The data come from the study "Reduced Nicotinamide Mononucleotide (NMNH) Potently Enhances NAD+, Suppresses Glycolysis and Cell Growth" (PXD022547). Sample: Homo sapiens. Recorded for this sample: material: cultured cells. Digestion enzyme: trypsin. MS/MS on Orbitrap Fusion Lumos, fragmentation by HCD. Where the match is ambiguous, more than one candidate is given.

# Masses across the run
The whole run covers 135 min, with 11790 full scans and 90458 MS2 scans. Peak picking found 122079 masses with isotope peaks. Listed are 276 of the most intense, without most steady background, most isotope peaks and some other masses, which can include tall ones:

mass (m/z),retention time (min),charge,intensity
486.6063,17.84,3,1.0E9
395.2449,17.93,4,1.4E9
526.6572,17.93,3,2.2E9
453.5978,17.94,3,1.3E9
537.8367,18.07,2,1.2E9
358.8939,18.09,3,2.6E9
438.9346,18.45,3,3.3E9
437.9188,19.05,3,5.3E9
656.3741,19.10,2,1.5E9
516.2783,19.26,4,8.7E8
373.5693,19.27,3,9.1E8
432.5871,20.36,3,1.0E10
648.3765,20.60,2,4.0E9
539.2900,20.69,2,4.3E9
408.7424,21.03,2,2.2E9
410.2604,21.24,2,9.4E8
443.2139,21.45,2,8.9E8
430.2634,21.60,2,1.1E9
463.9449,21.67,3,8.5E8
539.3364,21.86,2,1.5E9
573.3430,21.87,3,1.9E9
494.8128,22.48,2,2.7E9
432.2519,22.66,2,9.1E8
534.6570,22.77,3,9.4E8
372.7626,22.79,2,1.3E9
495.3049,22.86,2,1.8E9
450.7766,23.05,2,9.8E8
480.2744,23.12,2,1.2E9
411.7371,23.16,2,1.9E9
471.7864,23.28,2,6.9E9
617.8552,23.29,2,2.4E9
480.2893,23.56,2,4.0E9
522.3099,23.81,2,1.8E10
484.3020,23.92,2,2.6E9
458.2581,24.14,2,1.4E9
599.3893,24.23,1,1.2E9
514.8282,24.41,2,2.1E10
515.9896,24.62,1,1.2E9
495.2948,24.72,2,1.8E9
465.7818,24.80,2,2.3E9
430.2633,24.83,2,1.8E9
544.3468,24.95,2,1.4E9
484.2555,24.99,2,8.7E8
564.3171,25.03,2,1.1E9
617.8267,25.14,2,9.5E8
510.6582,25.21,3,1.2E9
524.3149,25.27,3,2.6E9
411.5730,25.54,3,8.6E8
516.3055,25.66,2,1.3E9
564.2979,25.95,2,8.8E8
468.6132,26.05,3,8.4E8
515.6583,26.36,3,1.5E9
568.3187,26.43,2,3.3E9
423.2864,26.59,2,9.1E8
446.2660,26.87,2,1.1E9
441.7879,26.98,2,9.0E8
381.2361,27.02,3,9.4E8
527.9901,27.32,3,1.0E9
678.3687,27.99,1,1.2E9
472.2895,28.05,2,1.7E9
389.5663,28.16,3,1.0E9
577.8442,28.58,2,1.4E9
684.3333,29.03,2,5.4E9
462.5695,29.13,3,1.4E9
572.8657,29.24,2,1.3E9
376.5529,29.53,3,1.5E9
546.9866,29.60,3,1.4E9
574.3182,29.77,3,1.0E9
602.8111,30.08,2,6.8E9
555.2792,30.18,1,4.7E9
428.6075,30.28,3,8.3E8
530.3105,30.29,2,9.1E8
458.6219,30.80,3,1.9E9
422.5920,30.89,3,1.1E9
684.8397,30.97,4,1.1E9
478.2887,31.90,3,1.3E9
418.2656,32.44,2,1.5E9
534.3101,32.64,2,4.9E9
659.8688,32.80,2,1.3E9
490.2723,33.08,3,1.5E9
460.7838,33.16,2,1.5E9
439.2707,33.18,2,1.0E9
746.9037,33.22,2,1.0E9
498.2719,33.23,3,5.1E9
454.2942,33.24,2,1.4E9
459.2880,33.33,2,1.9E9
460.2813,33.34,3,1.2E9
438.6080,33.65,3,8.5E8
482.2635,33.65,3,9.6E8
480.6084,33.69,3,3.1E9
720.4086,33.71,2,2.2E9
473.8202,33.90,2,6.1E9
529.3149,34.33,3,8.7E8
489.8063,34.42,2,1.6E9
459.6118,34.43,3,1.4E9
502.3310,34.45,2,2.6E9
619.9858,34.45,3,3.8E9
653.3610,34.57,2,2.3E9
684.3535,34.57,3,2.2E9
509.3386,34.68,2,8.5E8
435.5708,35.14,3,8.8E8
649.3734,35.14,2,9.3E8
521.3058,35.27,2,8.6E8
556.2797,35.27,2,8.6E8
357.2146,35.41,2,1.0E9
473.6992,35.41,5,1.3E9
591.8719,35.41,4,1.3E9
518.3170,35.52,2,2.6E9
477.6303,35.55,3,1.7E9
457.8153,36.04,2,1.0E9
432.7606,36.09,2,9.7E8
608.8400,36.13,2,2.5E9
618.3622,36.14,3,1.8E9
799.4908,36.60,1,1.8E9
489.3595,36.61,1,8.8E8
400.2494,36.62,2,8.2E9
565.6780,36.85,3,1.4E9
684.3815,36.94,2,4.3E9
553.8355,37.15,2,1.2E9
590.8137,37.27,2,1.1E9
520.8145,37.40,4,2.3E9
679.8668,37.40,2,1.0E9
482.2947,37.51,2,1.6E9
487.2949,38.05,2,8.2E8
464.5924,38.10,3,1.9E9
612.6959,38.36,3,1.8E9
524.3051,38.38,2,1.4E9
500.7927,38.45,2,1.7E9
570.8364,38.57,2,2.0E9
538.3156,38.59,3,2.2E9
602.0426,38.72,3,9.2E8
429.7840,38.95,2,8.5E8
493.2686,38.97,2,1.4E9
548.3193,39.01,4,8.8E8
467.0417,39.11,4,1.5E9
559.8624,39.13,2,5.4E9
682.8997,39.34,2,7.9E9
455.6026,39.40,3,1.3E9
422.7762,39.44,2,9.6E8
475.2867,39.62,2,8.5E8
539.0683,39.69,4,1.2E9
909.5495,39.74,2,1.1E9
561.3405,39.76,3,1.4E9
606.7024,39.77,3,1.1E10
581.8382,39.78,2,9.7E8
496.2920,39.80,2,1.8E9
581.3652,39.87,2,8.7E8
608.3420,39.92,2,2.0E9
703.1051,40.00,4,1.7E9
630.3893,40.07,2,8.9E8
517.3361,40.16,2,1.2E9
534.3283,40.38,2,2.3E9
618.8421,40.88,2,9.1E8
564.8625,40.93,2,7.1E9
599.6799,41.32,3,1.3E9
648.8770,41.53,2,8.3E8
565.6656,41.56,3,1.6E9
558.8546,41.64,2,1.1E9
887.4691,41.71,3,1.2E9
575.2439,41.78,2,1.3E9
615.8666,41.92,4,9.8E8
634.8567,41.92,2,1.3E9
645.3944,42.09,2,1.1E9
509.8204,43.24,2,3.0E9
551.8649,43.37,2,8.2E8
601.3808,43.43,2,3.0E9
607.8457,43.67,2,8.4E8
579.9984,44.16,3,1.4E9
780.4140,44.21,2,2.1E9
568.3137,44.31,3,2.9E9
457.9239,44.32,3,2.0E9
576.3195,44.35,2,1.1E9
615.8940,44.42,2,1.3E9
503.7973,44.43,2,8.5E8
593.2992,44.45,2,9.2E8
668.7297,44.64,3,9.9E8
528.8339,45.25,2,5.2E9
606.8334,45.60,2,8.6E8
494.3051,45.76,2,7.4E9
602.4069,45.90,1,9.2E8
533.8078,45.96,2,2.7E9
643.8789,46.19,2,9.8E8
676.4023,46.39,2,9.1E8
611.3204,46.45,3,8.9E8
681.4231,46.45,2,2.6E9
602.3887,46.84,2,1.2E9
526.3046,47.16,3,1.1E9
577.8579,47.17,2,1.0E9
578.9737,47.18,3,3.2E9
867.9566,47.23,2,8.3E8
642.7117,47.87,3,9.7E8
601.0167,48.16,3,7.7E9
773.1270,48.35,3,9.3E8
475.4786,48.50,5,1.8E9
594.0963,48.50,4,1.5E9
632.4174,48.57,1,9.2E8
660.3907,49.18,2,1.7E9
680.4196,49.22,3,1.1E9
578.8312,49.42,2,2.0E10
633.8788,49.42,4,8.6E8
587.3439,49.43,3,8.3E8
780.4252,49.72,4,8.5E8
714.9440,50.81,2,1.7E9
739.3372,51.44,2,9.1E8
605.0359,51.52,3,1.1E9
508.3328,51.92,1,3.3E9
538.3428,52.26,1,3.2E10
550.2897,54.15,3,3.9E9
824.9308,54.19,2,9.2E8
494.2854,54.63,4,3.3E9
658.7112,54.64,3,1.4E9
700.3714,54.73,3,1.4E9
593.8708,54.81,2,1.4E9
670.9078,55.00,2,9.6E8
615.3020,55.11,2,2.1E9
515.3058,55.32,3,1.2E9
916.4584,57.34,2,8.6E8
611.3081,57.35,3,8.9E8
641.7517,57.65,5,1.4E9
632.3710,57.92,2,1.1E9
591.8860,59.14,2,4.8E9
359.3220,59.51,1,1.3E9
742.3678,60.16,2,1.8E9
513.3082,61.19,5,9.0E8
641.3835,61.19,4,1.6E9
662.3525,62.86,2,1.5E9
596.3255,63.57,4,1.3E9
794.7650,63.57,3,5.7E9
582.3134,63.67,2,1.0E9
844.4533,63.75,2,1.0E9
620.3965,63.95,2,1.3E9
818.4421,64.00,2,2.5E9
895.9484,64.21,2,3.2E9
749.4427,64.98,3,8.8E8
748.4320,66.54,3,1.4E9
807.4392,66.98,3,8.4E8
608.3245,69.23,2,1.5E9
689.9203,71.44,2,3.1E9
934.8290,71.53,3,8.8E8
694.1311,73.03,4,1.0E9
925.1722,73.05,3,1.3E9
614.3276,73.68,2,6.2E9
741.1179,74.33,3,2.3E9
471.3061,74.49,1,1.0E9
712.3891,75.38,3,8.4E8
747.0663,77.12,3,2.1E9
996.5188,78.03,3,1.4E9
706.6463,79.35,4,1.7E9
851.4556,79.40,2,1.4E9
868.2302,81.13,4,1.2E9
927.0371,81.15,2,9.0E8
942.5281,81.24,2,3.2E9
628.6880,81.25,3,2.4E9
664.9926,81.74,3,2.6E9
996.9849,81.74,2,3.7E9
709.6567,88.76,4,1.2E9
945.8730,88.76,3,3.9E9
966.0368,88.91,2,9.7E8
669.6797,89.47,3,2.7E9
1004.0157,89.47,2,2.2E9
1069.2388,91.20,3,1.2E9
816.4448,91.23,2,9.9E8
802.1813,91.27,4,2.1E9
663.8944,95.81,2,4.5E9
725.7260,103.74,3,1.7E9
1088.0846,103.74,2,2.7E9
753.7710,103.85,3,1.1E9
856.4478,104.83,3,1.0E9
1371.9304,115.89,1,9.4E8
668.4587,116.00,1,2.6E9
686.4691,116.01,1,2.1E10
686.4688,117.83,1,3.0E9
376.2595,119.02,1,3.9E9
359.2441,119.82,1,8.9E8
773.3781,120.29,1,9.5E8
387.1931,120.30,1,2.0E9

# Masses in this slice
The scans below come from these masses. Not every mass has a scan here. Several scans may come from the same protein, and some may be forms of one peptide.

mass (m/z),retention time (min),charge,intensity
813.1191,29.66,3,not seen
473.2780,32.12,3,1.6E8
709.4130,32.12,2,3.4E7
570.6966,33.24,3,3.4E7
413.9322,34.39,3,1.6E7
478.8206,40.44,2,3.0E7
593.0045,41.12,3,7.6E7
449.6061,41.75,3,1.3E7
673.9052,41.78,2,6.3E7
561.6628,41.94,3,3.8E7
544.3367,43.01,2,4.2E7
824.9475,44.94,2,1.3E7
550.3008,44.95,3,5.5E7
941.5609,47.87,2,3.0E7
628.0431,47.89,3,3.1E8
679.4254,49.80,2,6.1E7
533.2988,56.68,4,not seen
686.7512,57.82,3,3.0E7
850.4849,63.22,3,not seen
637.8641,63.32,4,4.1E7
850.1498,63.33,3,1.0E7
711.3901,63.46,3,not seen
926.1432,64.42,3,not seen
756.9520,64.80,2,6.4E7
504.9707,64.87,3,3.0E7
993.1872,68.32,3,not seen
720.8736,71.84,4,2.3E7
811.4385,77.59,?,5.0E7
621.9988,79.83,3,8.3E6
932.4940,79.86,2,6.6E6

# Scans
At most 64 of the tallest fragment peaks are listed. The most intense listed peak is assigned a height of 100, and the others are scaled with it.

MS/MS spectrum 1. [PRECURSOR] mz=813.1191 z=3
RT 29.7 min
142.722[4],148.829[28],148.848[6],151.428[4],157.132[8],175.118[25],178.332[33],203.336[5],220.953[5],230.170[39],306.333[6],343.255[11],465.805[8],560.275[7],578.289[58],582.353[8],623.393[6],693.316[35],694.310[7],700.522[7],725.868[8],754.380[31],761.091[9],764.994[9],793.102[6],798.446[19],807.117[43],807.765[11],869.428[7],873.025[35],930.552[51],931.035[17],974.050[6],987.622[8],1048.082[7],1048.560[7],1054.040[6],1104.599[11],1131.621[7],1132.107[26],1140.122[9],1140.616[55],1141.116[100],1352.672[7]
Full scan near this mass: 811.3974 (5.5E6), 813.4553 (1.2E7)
Leading candidate: [+229.1629]-LK[+229.1629]TEGPSK[+229.1629]TDDSTSGAR
Match probability: 0.99
Runners-up: none
Source protein: Zinc finger CCCH domain-containing protein 11A (ZC3H11A, O75152) (or a close relative)
Assigned peaks:
175.12	y1
578.29	y6
693.32	y7
725.87	y12(2+)
754.38	y13(2+)
869.43	y15(2+)
343.26	b1
700.52	b2
465.81	b4(2+)
987.62	b5
764.99	b8(2+)
873.03	b10(2+)
930.55	b11(2+)
974.05	b12(2+)
1132.11	b16(2+)
560.28	y6-H2O
807.12	precursor-H2O(3+)
230.17	tag ion

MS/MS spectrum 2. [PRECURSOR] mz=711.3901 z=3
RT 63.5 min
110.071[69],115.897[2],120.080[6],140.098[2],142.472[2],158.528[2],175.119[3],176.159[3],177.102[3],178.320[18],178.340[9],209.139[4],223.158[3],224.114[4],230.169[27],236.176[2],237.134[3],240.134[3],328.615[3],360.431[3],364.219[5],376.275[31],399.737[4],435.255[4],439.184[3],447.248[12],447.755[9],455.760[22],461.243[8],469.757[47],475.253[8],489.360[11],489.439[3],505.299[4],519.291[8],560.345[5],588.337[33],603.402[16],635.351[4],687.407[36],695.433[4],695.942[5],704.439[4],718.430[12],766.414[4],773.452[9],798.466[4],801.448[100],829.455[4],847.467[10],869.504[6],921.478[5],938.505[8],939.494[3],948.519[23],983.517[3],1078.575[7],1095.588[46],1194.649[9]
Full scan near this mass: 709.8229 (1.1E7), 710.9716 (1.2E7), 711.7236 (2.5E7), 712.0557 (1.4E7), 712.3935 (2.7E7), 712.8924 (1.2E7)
Leading candidate: [+229.1629]-GMGLVNHVFTEDNLK[+229.1629]
Match probability: 0.99
Runners-up: none
Source protein: Amidophosphoribosyltransferase (PPAT, Q06203)
Assigned peaks:
376.28	y1
489.36	y2
603.40	y3
718.43	y4
847.47	y5
948.52	y6
1095.59	y7
1194.65	y8
829.46	y12(2+)
475.25	b3
588.34	b4
687.41	b5
801.45	b6
938.51	b7
469.76	b7(2+)
519.29	b8(2+)
921.48	b7-NH3
461.24	b7-NH3(2+)
560.35	a4
773.45	a6
209.14	HV-CO internal
237.13	HV internal
110.07	imm(H)
120.08	imm(F)
230.17	tag ion

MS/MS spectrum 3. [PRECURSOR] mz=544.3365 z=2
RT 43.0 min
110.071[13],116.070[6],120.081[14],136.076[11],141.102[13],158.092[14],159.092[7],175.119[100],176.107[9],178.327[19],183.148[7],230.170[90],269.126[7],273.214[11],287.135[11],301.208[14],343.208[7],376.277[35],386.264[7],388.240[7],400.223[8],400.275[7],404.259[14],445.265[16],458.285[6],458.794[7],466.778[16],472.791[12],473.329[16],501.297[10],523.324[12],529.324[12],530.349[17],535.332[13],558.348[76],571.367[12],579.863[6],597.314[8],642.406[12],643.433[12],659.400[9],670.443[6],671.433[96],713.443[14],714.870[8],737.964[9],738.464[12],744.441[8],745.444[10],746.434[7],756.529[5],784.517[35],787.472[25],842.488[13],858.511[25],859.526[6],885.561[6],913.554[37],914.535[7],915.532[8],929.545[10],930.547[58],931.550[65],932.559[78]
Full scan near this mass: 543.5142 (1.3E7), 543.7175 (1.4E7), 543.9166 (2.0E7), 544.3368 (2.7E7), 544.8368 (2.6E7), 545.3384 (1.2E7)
Leading candidate: [+229.1629]-ASGLLLER
Match probability: 0.99
Runners-up: none
Source protein: Methyltransferase-like 26 (METTL26, Q96S19)
Assigned peaks:
175.12	y1
787.47	y7
301.21	b1
388.24	b2
445.27	b3
558.35	b4
671.43	b5
784.52	b6
913.55	b7
158.09	y1-NH3
287.14	y2-NH3
400.22	y3-NH3
273.21	a1
530.35	a4
643.43	a5
885.56	a7
535.33	precursor-H2O(2+)
230.17	tag ion

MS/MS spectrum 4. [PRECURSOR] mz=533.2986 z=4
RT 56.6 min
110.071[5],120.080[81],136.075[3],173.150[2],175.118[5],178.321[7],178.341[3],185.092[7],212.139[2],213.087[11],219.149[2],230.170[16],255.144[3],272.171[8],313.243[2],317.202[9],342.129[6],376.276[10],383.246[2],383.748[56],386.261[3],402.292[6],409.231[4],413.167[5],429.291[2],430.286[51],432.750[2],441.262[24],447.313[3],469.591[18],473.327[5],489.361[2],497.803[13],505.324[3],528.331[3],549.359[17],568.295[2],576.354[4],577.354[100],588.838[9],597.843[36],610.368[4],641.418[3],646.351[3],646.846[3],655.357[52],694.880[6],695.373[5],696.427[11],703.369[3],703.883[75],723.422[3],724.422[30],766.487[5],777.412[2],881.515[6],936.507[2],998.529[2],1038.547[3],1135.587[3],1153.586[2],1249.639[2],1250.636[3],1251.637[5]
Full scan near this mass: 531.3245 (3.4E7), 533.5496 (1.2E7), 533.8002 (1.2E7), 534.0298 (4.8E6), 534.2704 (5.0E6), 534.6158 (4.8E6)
Leading candidate: [+229.1629]-SLFFPDEAIN[+0.9840]K[+229.1629]HPR
Match probability: 0.99
Runners-up: none
Source protein: Glutamate--cysteine ligase catalytic subunit (GCLC, P48506)
Assigned peaks:
175.12	y1
272.17	y2
409.23	y3
766.49	y4
383.75	y4(2+)
881.52	y5
441.26	y5(2+)
497.80	y6(2+)
597.84	y8(2+)
655.36	y9(2+)
703.88	y10(2+)
469.59	y10(3+)
777.41	y11(2+)
317.20	b1
430.29	b2
577.35	b3
724.42	b4
936.51	b6
255.14	y2-NH3
432.75	y5-NH3(2+)
588.84	y8-H2O(2+)
646.35	y9-H2O(2+)
646.85	y9-NH3(2+)
694.88	y10-H2O(2+)
695.37	y10-NH3(2+)
402.29	a2
549.36	a3
696.43	a4
185.09	PD-CO internal
213.09	PD internal
342.13	PDE internal
413.17	PDEA internal
110.07	imm(H)
120.08	imm(F)
230.17	tag ion

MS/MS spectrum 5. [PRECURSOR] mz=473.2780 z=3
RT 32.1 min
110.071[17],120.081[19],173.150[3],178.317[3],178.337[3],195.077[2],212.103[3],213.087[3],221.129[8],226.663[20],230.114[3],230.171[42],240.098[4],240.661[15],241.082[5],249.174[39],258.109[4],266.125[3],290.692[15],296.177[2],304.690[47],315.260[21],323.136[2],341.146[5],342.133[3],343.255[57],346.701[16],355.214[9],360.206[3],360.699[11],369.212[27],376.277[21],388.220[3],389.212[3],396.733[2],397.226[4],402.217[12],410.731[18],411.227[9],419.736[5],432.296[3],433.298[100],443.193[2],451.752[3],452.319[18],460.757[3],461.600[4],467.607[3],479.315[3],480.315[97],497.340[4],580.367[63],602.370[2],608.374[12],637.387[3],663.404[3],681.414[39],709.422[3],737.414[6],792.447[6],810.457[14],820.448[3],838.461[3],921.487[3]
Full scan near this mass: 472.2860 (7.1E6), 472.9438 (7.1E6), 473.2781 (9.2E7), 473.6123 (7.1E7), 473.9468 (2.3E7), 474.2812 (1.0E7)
Leading candidate: [+229.1629]-IHQETFGK[+229.1629]
Match probability: 0.99
Runners-up: none
Source protein: Splicing factor 3B subunit 3 (SF3B3, Q15393)
Assigned peaks:
376.28	y1
433.30	y2
580.37	y3
681.41	y4
810.46	y5
343.26	b1
480.32	b2
240.66	b2(2+)
608.37	b3
304.69	b3(2+)
737.41	b4
369.21	b4(2+)
838.46	b5
419.74	b5(2+)
663.40	y4-H2O
792.45	y5-H2O
921.49	y6-NH3
460.76	y6-H2O(2+)
296.18	b3-NH3(2+)
360.21	b4-H2O(2+)
360.70	b4-NH3(2+)
820.45	b5-H2O
410.73	b5-H2O(2+)
411.23	b5-NH3(2+)
315.26	a1
452.32	a2
709.42	a4
467.61	precursor-NH3(3+)
230.11	QE-CO internal
240.10	QE-H2O internal
258.11	QE internal
266.13	HQ internal
110.07	imm(H)
120.08	imm(F)
230.17	tag ion

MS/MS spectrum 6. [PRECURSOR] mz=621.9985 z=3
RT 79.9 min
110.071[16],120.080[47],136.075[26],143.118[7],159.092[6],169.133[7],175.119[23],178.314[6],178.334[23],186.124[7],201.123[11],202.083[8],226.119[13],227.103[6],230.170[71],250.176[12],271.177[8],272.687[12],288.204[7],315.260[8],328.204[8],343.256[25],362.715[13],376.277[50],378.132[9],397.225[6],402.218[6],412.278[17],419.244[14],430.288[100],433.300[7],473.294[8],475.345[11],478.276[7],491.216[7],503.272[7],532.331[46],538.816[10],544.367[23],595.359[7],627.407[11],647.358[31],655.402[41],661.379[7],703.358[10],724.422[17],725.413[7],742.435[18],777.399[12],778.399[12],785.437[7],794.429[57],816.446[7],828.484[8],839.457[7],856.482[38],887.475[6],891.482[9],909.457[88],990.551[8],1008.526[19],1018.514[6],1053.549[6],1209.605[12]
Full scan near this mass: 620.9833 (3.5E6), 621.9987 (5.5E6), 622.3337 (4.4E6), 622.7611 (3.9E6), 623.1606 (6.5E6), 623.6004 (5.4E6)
Leading candidate: [+229.1629]-ISPQSNVDFDLMLR
Match probability: 0.99
Runners-up: none
Source protein: Methyltransferase-like 26 (METTL26, Q96S19)
Assigned peaks:
175.12	y1
288.20	y2
419.24	y3
532.33	y4
647.36	y5
794.43	y6
909.46	y7
1008.53	y8
1209.61	y10
343.26	b1
430.29	b2
655.40	b4
742.44	b5
856.48	b6
271.18	y2-NH3
402.22	y3-NH3
777.40	y6-NH3
412.28	b2-H2O
724.42	b5-H2O
725.41	b5-NH3
839.46	b6-NH3
1053.55	b8-NH3
315.26	a1
627.41	a4
828.48	a6
202.08	SN internal
226.12	PQ internal
378.13	DFD internal
491.22	DFDL internal
120.08	imm(F)
230.17	tag ion
778.40	y6-NH3 iso1

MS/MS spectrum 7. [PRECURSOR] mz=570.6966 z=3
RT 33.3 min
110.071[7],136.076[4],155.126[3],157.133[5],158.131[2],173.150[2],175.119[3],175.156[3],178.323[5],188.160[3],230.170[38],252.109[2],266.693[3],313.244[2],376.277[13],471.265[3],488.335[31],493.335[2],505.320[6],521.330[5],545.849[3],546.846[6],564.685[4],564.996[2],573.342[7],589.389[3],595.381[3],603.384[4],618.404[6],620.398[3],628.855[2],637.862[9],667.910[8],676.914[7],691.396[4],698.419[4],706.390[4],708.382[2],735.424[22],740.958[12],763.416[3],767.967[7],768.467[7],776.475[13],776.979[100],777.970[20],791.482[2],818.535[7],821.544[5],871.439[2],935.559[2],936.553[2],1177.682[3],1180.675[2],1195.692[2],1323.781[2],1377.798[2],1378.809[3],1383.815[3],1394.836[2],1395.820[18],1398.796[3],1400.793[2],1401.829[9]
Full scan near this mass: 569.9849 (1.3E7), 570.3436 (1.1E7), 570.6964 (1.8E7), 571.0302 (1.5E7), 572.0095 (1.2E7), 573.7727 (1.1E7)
Leading candidate: K[+229.1629]YVDK[+229.1629]LEK[+229.1629]
Match probability: 0.85
Runners-up: [+229.1629]-KYVDK[+229.1629]LEK[+229.1629] (0.15)
Source protein: Ubiquitin carboxyl-terminal hydrolase 5 (USP5, P45974)
Assigned peaks for the first candidate:
376.28	y1
505.32	y2
618.40	y3
488.34	y4(2+)
545.85	y5(2+)
595.38	y6(2+)
676.91	y7(2+)
521.33	b2
620.40	b3
735.42	b4
546.85	b5(2+)
603.38	b6(2+)
667.91	b7(2+)
493.34	a2
136.08	imm(Y)
230.17	tag ion

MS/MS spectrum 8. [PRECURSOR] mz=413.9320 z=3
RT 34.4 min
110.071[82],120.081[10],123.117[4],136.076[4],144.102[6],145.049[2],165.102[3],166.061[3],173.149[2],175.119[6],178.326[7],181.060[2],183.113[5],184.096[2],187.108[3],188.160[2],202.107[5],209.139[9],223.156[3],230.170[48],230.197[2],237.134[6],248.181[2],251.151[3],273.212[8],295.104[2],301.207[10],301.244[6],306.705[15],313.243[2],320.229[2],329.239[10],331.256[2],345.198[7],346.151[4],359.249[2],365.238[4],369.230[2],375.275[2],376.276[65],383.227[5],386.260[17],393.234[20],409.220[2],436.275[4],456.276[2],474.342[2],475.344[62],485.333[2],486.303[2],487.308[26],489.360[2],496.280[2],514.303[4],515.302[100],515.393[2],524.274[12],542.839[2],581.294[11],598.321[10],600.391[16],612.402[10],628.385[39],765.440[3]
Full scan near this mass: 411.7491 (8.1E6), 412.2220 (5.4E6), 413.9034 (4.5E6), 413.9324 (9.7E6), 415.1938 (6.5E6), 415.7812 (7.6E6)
Leading candidate: [+229.1629]-VGEIHVK[+229.1629]
Match probability: 0.99
Runners-up: none
Source protein: Zinc finger CCCH domain-containing protein 11A (ZC3H11A, O75152) (or a close relative)
Assigned peaks:
376.28	y1
475.34	y2
612.40	y3
306.71	y3(2+)
456.28	y6(2+)
329.24	b1
386.26	b2
515.30	b3
628.39	b4
765.44	b5
383.23	b5(2+)
359.25	y1-NH3
301.24	a1
487.31	a3
600.39	a4
209.14	HV-CO internal
223.16	IH-CO internal
237.13	HV internal
251.15	IH internal
110.07	imm(H)
230.17	tag ion

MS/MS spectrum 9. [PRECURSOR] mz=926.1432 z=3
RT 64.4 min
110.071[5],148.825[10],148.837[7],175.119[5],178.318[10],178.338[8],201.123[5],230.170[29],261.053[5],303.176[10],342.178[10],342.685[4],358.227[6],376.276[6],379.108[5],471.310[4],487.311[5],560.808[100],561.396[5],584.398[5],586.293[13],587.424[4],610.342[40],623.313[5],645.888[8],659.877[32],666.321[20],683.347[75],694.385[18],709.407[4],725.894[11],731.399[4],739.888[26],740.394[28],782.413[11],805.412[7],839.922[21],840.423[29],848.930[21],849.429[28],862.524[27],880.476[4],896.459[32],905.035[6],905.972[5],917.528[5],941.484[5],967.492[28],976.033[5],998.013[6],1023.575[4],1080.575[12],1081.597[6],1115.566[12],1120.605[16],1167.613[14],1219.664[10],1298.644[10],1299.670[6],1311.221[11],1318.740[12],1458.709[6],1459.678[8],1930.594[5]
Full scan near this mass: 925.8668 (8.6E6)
Leading candidate: [+229.1629]-K[+229.1629]EMSADVVC[+57.0215]MSLANVPPGEQR
Match probability: 0.99
Runners-up: none
Source protein: Splicing factor 3B subunit 3 (SF3B3, Q15393)
Assigned peaks:
175.12	y1
303.18	y2
586.29	y5
683.35	y6
342.18	y6(2+)
782.41	y7
896.46	y8
967.49	y9
1080.58	y10
1167.61	y11
1298.64	y12
587.42	b1
1120.61	b6
560.81	b6(2+)
1219.66	b7
610.34	b7(2+)
1318.74	b8
659.88	b8(2+)
739.89	b9(2+)
805.41	b10(2+)
848.93	b11(2+)
998.01	b14(2+)
666.32	y6-NH3
917.53	b4-NH3
839.92	b11-H2O(2+)
840.42	b11-NH3(2+)
201.12	SL internal
379.11	C[+57.0215]MS internal
230.17	tag ion
740.39	b9(2+) iso1
849.43	b11(2+) iso1

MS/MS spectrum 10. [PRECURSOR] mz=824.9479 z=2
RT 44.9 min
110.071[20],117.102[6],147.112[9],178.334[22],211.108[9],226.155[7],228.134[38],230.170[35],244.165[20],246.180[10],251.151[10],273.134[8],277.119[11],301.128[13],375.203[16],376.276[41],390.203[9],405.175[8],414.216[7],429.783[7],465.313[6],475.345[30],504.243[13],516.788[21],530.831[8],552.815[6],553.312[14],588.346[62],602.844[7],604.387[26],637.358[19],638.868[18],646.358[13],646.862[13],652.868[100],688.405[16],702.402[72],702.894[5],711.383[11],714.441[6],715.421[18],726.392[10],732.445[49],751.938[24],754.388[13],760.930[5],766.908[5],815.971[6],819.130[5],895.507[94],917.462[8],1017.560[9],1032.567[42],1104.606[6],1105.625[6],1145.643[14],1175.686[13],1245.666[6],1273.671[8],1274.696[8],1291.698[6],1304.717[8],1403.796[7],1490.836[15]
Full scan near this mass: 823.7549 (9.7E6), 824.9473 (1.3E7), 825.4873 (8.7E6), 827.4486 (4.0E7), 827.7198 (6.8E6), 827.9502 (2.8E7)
Leading candidate: VQFELHYQEVK[+229.1629]
Match probability: 0.99
Runners-up: none
Source protein: Inter-alpha-trypsin inhibitor heavy chain H2 (ITIH2, P19823)
Assigned peaks:
376.28	y1
475.35	y2
604.39	y3
732.45	y4
895.51	y5
1032.57	y6
516.79	y6(2+)
1145.64	y7
1274.70	y8
711.38	y9(2+)
228.13	b2
375.20	b3
504.24	b4
754.39	b6
714.44	y4-H2O
715.42	y4-NH3
766.91	y10-NH3(2+)
211.11	b2-NH3
726.39	a6
251.15	LH internal
273.13	HY-CO internal
277.12	FE internal
301.13	HY internal
390.20	FEL internal
405.18	QFE internal
414.22	LHY internal
110.07	imm(H)
230.17	tag ion

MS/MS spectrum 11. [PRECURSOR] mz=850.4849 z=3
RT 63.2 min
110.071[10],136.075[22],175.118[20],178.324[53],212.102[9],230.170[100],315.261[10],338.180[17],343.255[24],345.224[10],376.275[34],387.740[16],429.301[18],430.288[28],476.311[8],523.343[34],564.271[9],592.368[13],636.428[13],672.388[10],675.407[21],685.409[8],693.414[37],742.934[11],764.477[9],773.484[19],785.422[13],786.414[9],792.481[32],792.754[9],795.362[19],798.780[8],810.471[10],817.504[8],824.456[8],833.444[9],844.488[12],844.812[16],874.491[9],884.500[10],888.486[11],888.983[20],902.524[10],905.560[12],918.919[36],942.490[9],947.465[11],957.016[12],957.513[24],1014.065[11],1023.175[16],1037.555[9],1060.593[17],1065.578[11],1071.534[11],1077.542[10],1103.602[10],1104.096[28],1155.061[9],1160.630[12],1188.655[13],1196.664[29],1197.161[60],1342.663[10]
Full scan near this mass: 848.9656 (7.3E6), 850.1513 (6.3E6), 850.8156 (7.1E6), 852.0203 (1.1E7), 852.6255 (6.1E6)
Leading candidate: [+229.1629]-LSPEEVQK[+229.1629]NYEHLFK[+229.1629] isolated at M+1
Match probability: 0.99
Runners-up: none
Source protein: Isoform 3 of Coronin-7 (CORO7, P57737-3) (or a close relative)
Assigned peaks:
376.28	y1
523.34	y2
636.43	y3
773.48	y4
902.52	y5
1065.58	y6
1103.60	y14(2+)
343.26	b1
430.29	b2
785.42	b5
884.50	b6
685.41	b8(2+)
888.49	b11(2+)
957.02	b12(2+)
824.46	y9-NH3(2+)
315.26	a1
844.49	precursor-NH3(3+)
110.07	imm(H)
136.08	imm(Y)
230.17	tag ion
888.98	b11(2+) iso1
957.51	b12(2+) iso1
1104.10	y14(2+) iso1

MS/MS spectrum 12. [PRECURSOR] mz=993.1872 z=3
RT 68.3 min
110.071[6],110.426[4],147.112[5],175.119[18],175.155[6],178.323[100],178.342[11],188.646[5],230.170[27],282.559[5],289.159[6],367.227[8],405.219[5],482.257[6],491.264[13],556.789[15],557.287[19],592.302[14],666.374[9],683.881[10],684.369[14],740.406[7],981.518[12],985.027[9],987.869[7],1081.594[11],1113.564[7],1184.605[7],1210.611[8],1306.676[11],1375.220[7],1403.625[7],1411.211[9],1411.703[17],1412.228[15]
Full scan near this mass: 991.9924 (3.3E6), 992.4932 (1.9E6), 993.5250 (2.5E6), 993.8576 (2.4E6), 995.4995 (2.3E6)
Leading candidate: [+229.1629]-HGLEVSEMAVSELPGNPNAVWTVRR
Match probability: 0.90
Runners-up: none
Source protein: Splicing factor 3B subunit 3 (SF3B3, Q15393)
Assigned peaks:
175.12	y1
683.88	y12(2+)
740.41	y13(2+)
367.23	b1
666.37	b4
981.52	b7
491.26	b7(2+)
556.79	b8(2+)
592.30	b9(2+)
1081.59	y9-NH3
482.26	b7-H2O(2+)
110.07	imm(H)
230.17	tag ion
557.29	b8(2+) iso1

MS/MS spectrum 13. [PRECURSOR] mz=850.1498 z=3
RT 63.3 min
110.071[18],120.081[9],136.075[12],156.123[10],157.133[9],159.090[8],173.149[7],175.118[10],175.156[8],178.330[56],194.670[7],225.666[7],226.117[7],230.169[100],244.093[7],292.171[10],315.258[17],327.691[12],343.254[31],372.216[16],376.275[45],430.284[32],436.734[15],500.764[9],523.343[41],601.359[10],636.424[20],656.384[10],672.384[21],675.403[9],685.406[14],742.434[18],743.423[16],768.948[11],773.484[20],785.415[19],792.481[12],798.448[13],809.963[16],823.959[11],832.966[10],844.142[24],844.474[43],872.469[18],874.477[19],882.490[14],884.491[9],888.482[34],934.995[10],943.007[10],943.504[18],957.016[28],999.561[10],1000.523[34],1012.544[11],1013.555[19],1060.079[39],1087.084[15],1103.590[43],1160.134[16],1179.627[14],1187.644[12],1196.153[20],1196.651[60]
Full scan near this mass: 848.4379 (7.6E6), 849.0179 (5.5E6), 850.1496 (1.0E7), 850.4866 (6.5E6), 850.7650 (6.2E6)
Leading candidate: [+229.1629]-LSPEEVQK[+229.1629]NYEHLFK[+229.1629]
Match probability: 0.99
Runners-up: none
Source protein: Isoform 3 of Coronin-7 (CORO7, P57737-3) (or a close relative)
Assigned peaks:
376.28	y1
523.34	y2
636.42	y3
773.48	y4
1179.63	y7
768.95	y8(2+)
832.97	y9(2+)
1060.08	y13(2+)
1103.59	y14(2+)
343.25	b1
430.28	b2
656.38	b4
785.42	b5
884.49	b6
1012.54	b7
685.41	b8(2+)
742.43	b9(2+)
823.96	b10(2+)
888.48	b11(2+)
957.02	b12(2+)
1013.56	b13(2+)
1087.08	b14(2+)
315.26	a1
844.14	precursor-H2O(3+)
844.47	precursor-NH3(3+)
110.07	imm(H)
120.08	imm(F)
136.08	imm(Y)
230.17	tag ion

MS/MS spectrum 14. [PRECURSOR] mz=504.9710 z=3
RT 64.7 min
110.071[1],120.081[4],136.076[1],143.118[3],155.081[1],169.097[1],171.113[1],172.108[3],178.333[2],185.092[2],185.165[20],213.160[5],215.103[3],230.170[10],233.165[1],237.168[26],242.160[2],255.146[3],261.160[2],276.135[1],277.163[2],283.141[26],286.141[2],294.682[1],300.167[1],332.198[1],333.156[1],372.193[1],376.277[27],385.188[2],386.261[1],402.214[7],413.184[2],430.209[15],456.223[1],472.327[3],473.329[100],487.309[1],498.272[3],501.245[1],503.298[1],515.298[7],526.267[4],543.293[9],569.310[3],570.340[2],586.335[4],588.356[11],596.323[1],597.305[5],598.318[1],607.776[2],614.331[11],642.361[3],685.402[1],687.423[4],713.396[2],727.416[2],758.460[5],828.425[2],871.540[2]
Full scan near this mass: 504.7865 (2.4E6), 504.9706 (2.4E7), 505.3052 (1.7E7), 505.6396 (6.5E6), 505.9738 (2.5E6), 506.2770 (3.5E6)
Leading candidate: IVPGQFLAVDPK[+229.1629]
Match probability: 0.99
Runners-up: none
Source protein: Splicing factor 3B subunit 3 (SF3B3, Q15393)
Assigned peaks:
376.28	y1
473.33	y2
237.17	y2(2+)
588.36	y3
294.68	y3(2+)
687.42	y4
758.46	y5
871.54	y6
213.16	b2
642.36	b6
570.34	y3-H2O
185.17	a2
143.12	AV-CO internal
155.08	PG internal
171.11	AV internal
215.10	VD internal
233.17	FL-CO internal
261.16	FL internal
276.14	QF internal
283.14	PGQ internal
286.14	AVD internal
332.20	FLA internal
333.16	GQF internal
430.21	PGQF internal
543.29	PGQFL internal
614.33	PGQFLA internal
120.08	imm(F)
230.17	tag ion

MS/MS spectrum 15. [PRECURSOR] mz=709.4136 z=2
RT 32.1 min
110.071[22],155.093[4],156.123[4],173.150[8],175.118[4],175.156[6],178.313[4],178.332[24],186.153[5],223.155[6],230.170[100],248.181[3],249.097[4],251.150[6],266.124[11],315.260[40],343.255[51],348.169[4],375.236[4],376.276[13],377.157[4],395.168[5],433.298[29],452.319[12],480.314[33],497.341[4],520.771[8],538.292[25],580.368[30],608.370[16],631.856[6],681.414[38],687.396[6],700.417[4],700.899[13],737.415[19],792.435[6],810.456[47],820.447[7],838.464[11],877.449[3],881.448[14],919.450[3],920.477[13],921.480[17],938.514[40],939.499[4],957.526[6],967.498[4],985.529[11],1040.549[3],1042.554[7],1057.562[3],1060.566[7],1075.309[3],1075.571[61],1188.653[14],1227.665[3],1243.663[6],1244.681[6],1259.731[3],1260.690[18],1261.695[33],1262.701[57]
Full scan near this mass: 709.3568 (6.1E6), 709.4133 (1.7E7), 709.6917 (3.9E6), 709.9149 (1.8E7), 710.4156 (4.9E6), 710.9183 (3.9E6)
Same neutral mass as scan 5, at another charge and at about the same time. The peaks in common include that scan's b3, b4, b5, y1, y2, y3, y4 and y5.
Leading candidate: [+229.1629]-IHQETFGK[+229.1629]
Match probability: 0.99
Runners-up: none
Source protein: Splicing factor 3B subunit 3 (SF3B3, Q15393)
Assigned peaks:
376.28	y1
433.30	y2
580.37	y3
681.41	y4
810.46	y5
938.51	y6
1075.57	y7
538.29	y7(2+)
343.26	b1
480.31	b2
608.37	b3
737.42	b4
838.46	b5
985.53	b6
1042.55	b7
921.48	y6-NH3
1057.56	y7-H2O
820.45	b5-H2O
315.26	a1
452.32	a2
700.42	precursor-H2O(2+)
700.90	precursor-NH3(2+)
266.12	HQ internal
377.16	HQE-H2O internal
395.17	HQE internal
110.07	imm(H)
230.17	tag ion

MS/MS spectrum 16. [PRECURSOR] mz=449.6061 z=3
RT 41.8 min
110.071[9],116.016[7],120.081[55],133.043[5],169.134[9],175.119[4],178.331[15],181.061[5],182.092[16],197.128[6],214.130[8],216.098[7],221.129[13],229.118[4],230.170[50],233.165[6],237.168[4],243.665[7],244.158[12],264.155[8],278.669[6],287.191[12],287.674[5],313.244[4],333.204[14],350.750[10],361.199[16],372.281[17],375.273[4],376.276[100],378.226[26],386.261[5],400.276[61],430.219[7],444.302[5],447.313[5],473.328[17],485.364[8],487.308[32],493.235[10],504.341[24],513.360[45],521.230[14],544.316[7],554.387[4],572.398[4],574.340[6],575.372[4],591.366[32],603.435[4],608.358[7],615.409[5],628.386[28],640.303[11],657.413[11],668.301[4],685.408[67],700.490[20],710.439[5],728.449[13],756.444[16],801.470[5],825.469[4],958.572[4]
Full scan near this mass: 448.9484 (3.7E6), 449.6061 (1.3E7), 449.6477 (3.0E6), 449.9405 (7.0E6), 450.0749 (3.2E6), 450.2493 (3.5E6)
Leading candidate: [+229.1629]-GLLN[+0.9840]GASQK[+229.1629]
Match probability: 0.99
Runners-up: none
Source protein: Splicing factor 3B subunit 3 (SF3B3, Q15393)
Assigned peaks:
376.28	y1
591.37	y3
287.19	b1
400.28	b2
513.36	b3
628.39	b4
685.41	b5
756.44	b6
487.31	y2-NH3
244.16	y2-NH3(2+)
574.34	y3-NH3
287.67	y3-NH3(2+)
825.47	b7-H2O
372.28	a2
485.36	a3
657.41	a5
728.45	a6
216.10	SQ internal
229.12	LN[+0.9840] internal
230.17	tag ion

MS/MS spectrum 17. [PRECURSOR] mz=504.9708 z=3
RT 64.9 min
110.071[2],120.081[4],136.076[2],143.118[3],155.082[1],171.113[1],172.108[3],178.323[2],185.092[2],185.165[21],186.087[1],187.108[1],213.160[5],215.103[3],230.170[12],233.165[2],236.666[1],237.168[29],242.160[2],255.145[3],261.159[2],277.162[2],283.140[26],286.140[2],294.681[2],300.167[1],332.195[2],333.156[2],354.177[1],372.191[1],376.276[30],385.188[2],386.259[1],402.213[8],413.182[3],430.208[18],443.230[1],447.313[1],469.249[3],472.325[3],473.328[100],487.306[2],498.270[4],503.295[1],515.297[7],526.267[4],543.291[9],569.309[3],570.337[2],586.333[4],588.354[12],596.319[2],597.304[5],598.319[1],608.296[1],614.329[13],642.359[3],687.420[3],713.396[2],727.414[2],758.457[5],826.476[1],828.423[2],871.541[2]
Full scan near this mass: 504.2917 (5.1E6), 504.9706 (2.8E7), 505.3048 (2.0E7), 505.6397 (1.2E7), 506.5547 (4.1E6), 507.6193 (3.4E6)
The same precursor as scan 14 and at about the same time. The peaks in common include that scan's y1, y2, y2(2+), y3, y3(2+), y4, y5 and y6.
Leading candidate: IVPGQFLAVDPK[+229.1629]
Match probability: 0.99
Runners-up: none
Source protein: Splicing factor 3B subunit 3 (SF3B3, Q15393)
Assigned peaks:
376.28	y1
473.33	y2
237.17	y2(2+)
588.35	y3
294.68	y3(2+)
687.42	y4
758.46	y5
871.54	y6
213.16	b2
642.36	b6
826.48	b8
570.34	y3-H2O
185.17	a2
143.12	AV-CO internal
155.08	PG internal
171.11	AV internal
186.09	GQ internal
187.11	VD-CO internal
215.10	VD internal
233.17	FL-CO internal
261.16	FL internal
283.14	PGQ internal
286.14	AVD internal
332.20	FLA internal
333.16	GQF internal
430.21	PGQF internal
543.29	PGQFL internal
614.33	PGQFLA internal
120.08	imm(F)
230.17	tag ion

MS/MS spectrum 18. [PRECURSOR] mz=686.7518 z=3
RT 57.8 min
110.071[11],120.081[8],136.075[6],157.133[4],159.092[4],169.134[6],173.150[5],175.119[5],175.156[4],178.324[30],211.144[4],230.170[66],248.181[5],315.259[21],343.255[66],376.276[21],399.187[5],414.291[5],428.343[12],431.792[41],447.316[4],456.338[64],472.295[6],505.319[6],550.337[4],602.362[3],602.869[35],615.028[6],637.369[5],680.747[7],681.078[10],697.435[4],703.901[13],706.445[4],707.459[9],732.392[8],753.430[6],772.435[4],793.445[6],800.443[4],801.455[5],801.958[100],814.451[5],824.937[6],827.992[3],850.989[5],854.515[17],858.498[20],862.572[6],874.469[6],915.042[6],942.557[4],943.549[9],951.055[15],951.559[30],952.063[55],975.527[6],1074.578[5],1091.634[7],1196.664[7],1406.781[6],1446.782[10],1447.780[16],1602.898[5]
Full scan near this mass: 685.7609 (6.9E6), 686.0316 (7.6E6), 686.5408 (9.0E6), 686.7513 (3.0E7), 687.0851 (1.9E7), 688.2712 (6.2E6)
Leading candidate: [+229.1629]-LIPVSDINDK[+229.1629]EK[+229.1629]
Match probability: 0.99
Runners-up: none
Source protein: Amidophosphoribosyltransferase (PPAT, Q06203)
Assigned peaks:
376.28	y1
505.32	y2
862.57	y3
431.79	y3(2+)
1091.63	y5
602.87	y6(2+)
1406.78	y8
703.90	y8(2+)
753.43	y9(2+)
1602.90	y10
801.96	y10(2+)
858.50	y11(2+)
343.26	b1
456.34	b2
854.52	b6
1196.66	b9
793.45	y10-NH3(2+)
315.26	a1
428.34	a2
680.75	precursor-H2O(3+)
681.08	precursor-NH3(3+)
211.14	IP internal
399.19	PVSD internal
230.17	tag ion

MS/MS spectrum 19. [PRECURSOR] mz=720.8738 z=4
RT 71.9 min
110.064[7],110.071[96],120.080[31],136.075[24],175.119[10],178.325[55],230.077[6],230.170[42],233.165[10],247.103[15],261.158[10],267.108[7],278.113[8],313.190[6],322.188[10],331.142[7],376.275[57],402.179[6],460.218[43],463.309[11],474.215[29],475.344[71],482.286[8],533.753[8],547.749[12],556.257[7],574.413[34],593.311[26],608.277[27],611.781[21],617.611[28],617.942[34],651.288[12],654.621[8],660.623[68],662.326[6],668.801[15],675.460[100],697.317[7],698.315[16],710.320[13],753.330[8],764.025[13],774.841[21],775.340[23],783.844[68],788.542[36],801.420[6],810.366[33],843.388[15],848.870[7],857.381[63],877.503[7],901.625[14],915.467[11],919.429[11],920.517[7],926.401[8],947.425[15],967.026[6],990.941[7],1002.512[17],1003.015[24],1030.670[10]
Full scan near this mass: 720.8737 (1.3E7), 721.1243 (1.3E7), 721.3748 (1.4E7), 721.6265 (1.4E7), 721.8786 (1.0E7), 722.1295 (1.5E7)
Leading candidate: [+229.1629]-FTDC[+57.0215]GHFQNTEFHELITVVK[+229.1629]
Match probability: 0.99
Runners-up: none
Source protein: Serine hydrolase RBBP9 (RBBP9, O75884)
Assigned peaks:
376.28	y1
475.34	y2
574.41	y3
675.46	y4
788.54	y5
901.63	y6
1030.67	y7
593.31	b3
810.37	b5
947.43	b6
474.22	b6(2+)
547.75	b7(2+)
611.78	b8(2+)
668.80	b9(2+)
783.84	b11(2+)
857.38	b12(2+)
617.61	b13(3+)
660.62	b14(3+)
698.32	b15(3+)
710.32	b10-H2O(2+)
774.84	b11-H2O(2+)
775.34	b11-NH3(2+)
848.87	b12-NH3(2+)
919.43	a6
267.11	HE internal
110.07	imm(H)
120.08	imm(F)
230.17	tag ion
617.94	b13(3+) iso1

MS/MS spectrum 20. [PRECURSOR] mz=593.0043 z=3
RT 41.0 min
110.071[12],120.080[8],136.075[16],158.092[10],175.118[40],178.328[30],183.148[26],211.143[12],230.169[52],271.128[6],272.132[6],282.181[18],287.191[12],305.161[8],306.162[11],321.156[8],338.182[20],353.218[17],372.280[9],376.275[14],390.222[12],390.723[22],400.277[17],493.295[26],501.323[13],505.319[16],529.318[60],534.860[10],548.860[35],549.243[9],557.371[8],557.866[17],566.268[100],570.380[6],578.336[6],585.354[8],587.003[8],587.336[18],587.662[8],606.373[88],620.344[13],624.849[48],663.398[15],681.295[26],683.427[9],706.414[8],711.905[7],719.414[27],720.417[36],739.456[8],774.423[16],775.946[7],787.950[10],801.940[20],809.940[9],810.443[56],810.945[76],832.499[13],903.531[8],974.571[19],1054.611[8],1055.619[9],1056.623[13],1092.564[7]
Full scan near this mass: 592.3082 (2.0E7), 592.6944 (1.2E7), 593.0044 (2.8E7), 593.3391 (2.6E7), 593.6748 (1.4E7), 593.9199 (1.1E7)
Leading candidate: [+229.1629]-GLEPLK[+229.1629]N[+0.9840]NNYR
Match probability: 0.99
Runners-up: none
Source protein: Glutamate--cysteine ligase catalytic subunit (GCLC, P48506)
Assigned peaks:
175.12	y1
338.18	y2
566.27	y4
681.30	y5
624.85	y8(2+)
287.19	b1
400.28	b2
529.32	b3
739.46	b5
548.86	b6(2+)
606.37	b7(2+)
663.40	b8(2+)
720.42	b9(2+)
158.09	y1-NH3
321.16	y2-NH3
549.24	y4-NH3
711.91	b9-NH3(2+)
372.28	a2
501.32	a3
587.00	precursor-H2O(3+)
587.34	precursor-NH3(3+)
183.15	PL-CO internal
211.14	PL internal
683.43	PLK[+229.1629]N[+0.9840] internal
136.08	imm(Y)
230.17	tag ion

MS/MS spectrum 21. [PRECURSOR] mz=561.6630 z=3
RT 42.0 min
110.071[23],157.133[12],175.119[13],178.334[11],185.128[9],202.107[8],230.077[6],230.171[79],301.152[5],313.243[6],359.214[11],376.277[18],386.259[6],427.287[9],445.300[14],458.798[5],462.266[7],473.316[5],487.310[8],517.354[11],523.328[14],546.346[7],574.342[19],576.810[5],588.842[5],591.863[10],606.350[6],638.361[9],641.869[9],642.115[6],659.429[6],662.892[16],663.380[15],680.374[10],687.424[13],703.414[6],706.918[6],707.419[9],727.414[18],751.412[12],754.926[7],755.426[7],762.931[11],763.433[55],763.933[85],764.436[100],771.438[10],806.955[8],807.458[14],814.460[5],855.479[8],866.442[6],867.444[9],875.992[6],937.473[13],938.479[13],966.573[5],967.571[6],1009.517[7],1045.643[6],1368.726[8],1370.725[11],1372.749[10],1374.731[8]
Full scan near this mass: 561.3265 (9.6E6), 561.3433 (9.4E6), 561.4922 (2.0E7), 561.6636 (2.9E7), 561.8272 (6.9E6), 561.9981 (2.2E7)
Leading candidate: [+229.1629]-ELSK[+229.1629]EMMK[+229.1629]
Match probability: 0.90
Runners-up: none
Source protein: Charged multivesicular body protein 3 (CHMP3, Q9Y3E7)
Assigned peaks:
376.28	y1
638.36	y3
606.35	y6(2+)
662.89	y7(2+)
359.21	b1
458.80	b4(2+)
1045.64	b5
588.84	b6(2+)
230.17	tag ion

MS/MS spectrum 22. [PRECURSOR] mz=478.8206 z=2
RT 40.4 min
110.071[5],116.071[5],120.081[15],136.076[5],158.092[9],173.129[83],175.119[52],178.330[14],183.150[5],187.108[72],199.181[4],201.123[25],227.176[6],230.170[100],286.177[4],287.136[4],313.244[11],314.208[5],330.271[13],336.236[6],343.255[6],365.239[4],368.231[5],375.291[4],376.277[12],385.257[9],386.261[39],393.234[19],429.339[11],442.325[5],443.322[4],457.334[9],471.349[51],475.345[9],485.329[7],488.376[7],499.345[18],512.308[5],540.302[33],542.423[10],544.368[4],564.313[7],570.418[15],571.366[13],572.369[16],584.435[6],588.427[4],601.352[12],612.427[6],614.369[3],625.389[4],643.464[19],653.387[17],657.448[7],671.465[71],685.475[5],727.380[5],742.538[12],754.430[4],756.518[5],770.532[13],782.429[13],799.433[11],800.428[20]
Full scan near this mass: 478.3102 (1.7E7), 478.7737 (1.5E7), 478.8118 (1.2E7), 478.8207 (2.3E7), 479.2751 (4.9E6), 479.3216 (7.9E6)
Leading candidate: SLLK[+229.1629]VPA
Match probability: 0.80
Runners-up: something else (0.20)
Source protein: Serine hydrolase RBBP9 (RBBP9, O75884), if the peptide is right
Assigned peaks:
187.11	y2
286.18	y3
756.52	y5
201.12	b2
314.21	b3
671.47	b4
336.24	b4(2+)
770.53	b5
173.13	a2
742.54	a5
570.42	LK[+229.1629]V internal
584.44	LLK[+229.1629] internal
230.17	tag ion

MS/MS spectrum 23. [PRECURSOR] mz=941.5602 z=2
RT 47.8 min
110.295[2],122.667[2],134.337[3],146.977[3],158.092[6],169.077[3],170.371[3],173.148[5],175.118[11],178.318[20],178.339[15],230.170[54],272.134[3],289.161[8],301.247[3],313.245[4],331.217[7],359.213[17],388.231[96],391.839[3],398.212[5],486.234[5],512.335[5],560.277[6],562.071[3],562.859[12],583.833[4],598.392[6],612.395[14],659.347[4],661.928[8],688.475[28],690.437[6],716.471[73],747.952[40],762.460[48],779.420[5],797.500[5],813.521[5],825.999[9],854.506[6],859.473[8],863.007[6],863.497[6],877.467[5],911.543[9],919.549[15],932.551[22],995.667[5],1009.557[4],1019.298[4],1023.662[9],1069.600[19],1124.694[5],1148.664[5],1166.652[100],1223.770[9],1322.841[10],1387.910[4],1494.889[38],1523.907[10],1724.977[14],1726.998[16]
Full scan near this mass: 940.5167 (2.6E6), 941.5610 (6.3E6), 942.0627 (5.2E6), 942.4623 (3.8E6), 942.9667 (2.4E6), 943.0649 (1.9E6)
Leading candidate: [+229.1629]-EK[+229.1629]PPITVVGDVGGR
Match probability: 0.99
Runners-up: none
Source protein: Phosphoribosyl pyrophosphate synthase-associated protein 2 (PRPSAP2, O60256) (or a close relative)
Assigned peaks:
175.12	y1
289.16	y3
388.23	y4
560.28	y6
659.35	y7
859.47	y9
1069.60	y11
1166.65	y12
583.83	y12(2+)
1523.91	y13
762.46	y13(2+)
359.21	b1
716.47	b2
813.52	b3
1023.66	b5
1124.69	b6
1223.77	b7
612.40	b7(2+)
1322.84	b8
661.93	b8(2+)
690.44	b9(2+)
1494.89	b10
747.95	b10(2+)
826.00	b12(2+)
854.51	b13(2+)
158.09	y1-NH3
272.13	y3-NH3
486.23	y5-NH3
331.22	a1
688.48	a2
995.67	a5
932.55	precursor-H2O(2+)
230.17	tag ion

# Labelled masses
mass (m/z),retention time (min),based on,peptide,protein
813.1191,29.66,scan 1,[+229.1629]-LK[+229.1629]TEGPSK[+229.1629]TDDSTSGAR,ZC3H11A (or a close relative)
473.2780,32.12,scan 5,[+229.1629]-IHQETFGK[+229.1629],SF3B3
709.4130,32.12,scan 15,[+229.1629]-IHQETFGK[+229.1629],SF3B3
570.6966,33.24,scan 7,K[+229.1629]YVDK[+229.1629]LEK[+229.1629] (site uncertain),USP5
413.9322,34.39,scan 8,[+229.1629]-VGEIHVK[+229.1629],ZC3H11A (or a close relative)
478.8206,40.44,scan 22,SLLK[+229.1629]VPA (uncertain),"RBBP9, if the peptide is right"
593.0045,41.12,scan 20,[+229.1629]-GLEPLK[+229.1629]N[+0.9840]NNYR,GCLC
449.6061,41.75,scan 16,[+229.1629]-GLLN[+0.9840]GASQK[+229.1629],SF3B3
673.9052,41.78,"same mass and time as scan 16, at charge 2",[+229.1629]-GLLN[+0.9840]GASQK[+229.1629],SF3B3
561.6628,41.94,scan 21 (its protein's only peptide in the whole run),[+229.1629]-ELSK[+229.1629]EMMK[+229.1629],CHMP3 (rests on one peptide)
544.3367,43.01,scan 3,[+229.1629]-ASGLLLER,METTL26
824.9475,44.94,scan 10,VQFELHYQEVK[+229.1629],ITIH2
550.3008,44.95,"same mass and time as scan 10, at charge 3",VQFELHYQEVK[+229.1629],ITIH2
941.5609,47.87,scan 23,[+229.1629]-EK[+229.1629]PPITVVGDVGGR,PRPSAP2 (or a close relative)
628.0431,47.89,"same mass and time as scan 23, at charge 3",[+229.1629]-EK[+229.1629]PPITVVGDVGGR,PRPSAP2 (or a close relative)
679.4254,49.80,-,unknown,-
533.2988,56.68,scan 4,[+229.1629]-SLFFPDEAIN[+0.9840]K[+229.1629]HPR,GCLC
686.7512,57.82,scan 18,[+229.1629]-LIPVSDINDK[+229.1629]EK[+229.1629],PPAT
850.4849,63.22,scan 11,[+229.1629]-LSPEEVQK[+229.1629]NYEHLFK[+229.1629] isolated at M+1,CORO7 (or a close relative)
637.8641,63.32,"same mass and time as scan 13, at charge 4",[+229.1629]-LSPEEVQK[+229.1629]NYEHLFK[+229.1629],CORO7 (or a close relative)
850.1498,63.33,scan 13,[+229.1629]-LSPEEVQK[+229.1629]NYEHLFK[+229.1629],CORO7 (or a close relative)
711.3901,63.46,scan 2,[+229.1629]-GMGLVNHVFTEDNLK[+229.1629],PPAT
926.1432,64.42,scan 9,[+229.1629]-K[+229.1629]EMSADVVC[+57.0215]MSLANVPPGEQR,SF3B3
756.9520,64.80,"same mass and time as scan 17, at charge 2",IVPGQFLAVDPK[+229.1629],SF3B3
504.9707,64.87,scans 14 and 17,IVPGQFLAVDPK[+229.1629],SF3B3
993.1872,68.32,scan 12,[+229.1629]-HGLEVSEMAVSELPGNPNAVWTVRR,SF3B3
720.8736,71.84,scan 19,[+229.1629]-FTDC[+57.0215]GHFQNTEFHELITVVK[+229.1629],RBBP9
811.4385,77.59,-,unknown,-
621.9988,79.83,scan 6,[+229.1629]-ISPQSNVDFDLMLR,METTL26
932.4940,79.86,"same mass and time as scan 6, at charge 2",[+229.1629]-ISPQSNVDFDLMLR,METTL26

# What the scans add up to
- Scans 1 and 8: 2 peptides of Zinc finger CCCH domain-containing protein 11A (ZC3H11A, O75152). These scans cover residues 353-359 and 380-396 of its 810 residues. Each could also come from a close relative.
- Scans 2 and 18: 2 peptides of Amidophosphoribosyltransferase (PPAT, Q06203). These scans cover residues 66-80 and 211-222 of its 517 residues.
- Scans 3 and 6: 2 peptides of Methyltransferase-like 26 (METTL26, Q96S19). These scans cover residues 148-161 and 181-188 of its 204 residues.
- Scans 4 and 20: 2 peptides of Glutamate--cysteine ligase catalytic subunit (GCLC, P48506). These scans cover residues 172-185 and 313-323 of its 637 residues.
- Scans 5, 9, 12, 14, 15, 16 and 17: 5 peptides of Splicing factor 3B subunit 3 (SF3B3, Q15393). These scans cover residues 102-109, 115-126, 440-464, 581-601 and 1080-1088 of its 1217 residues.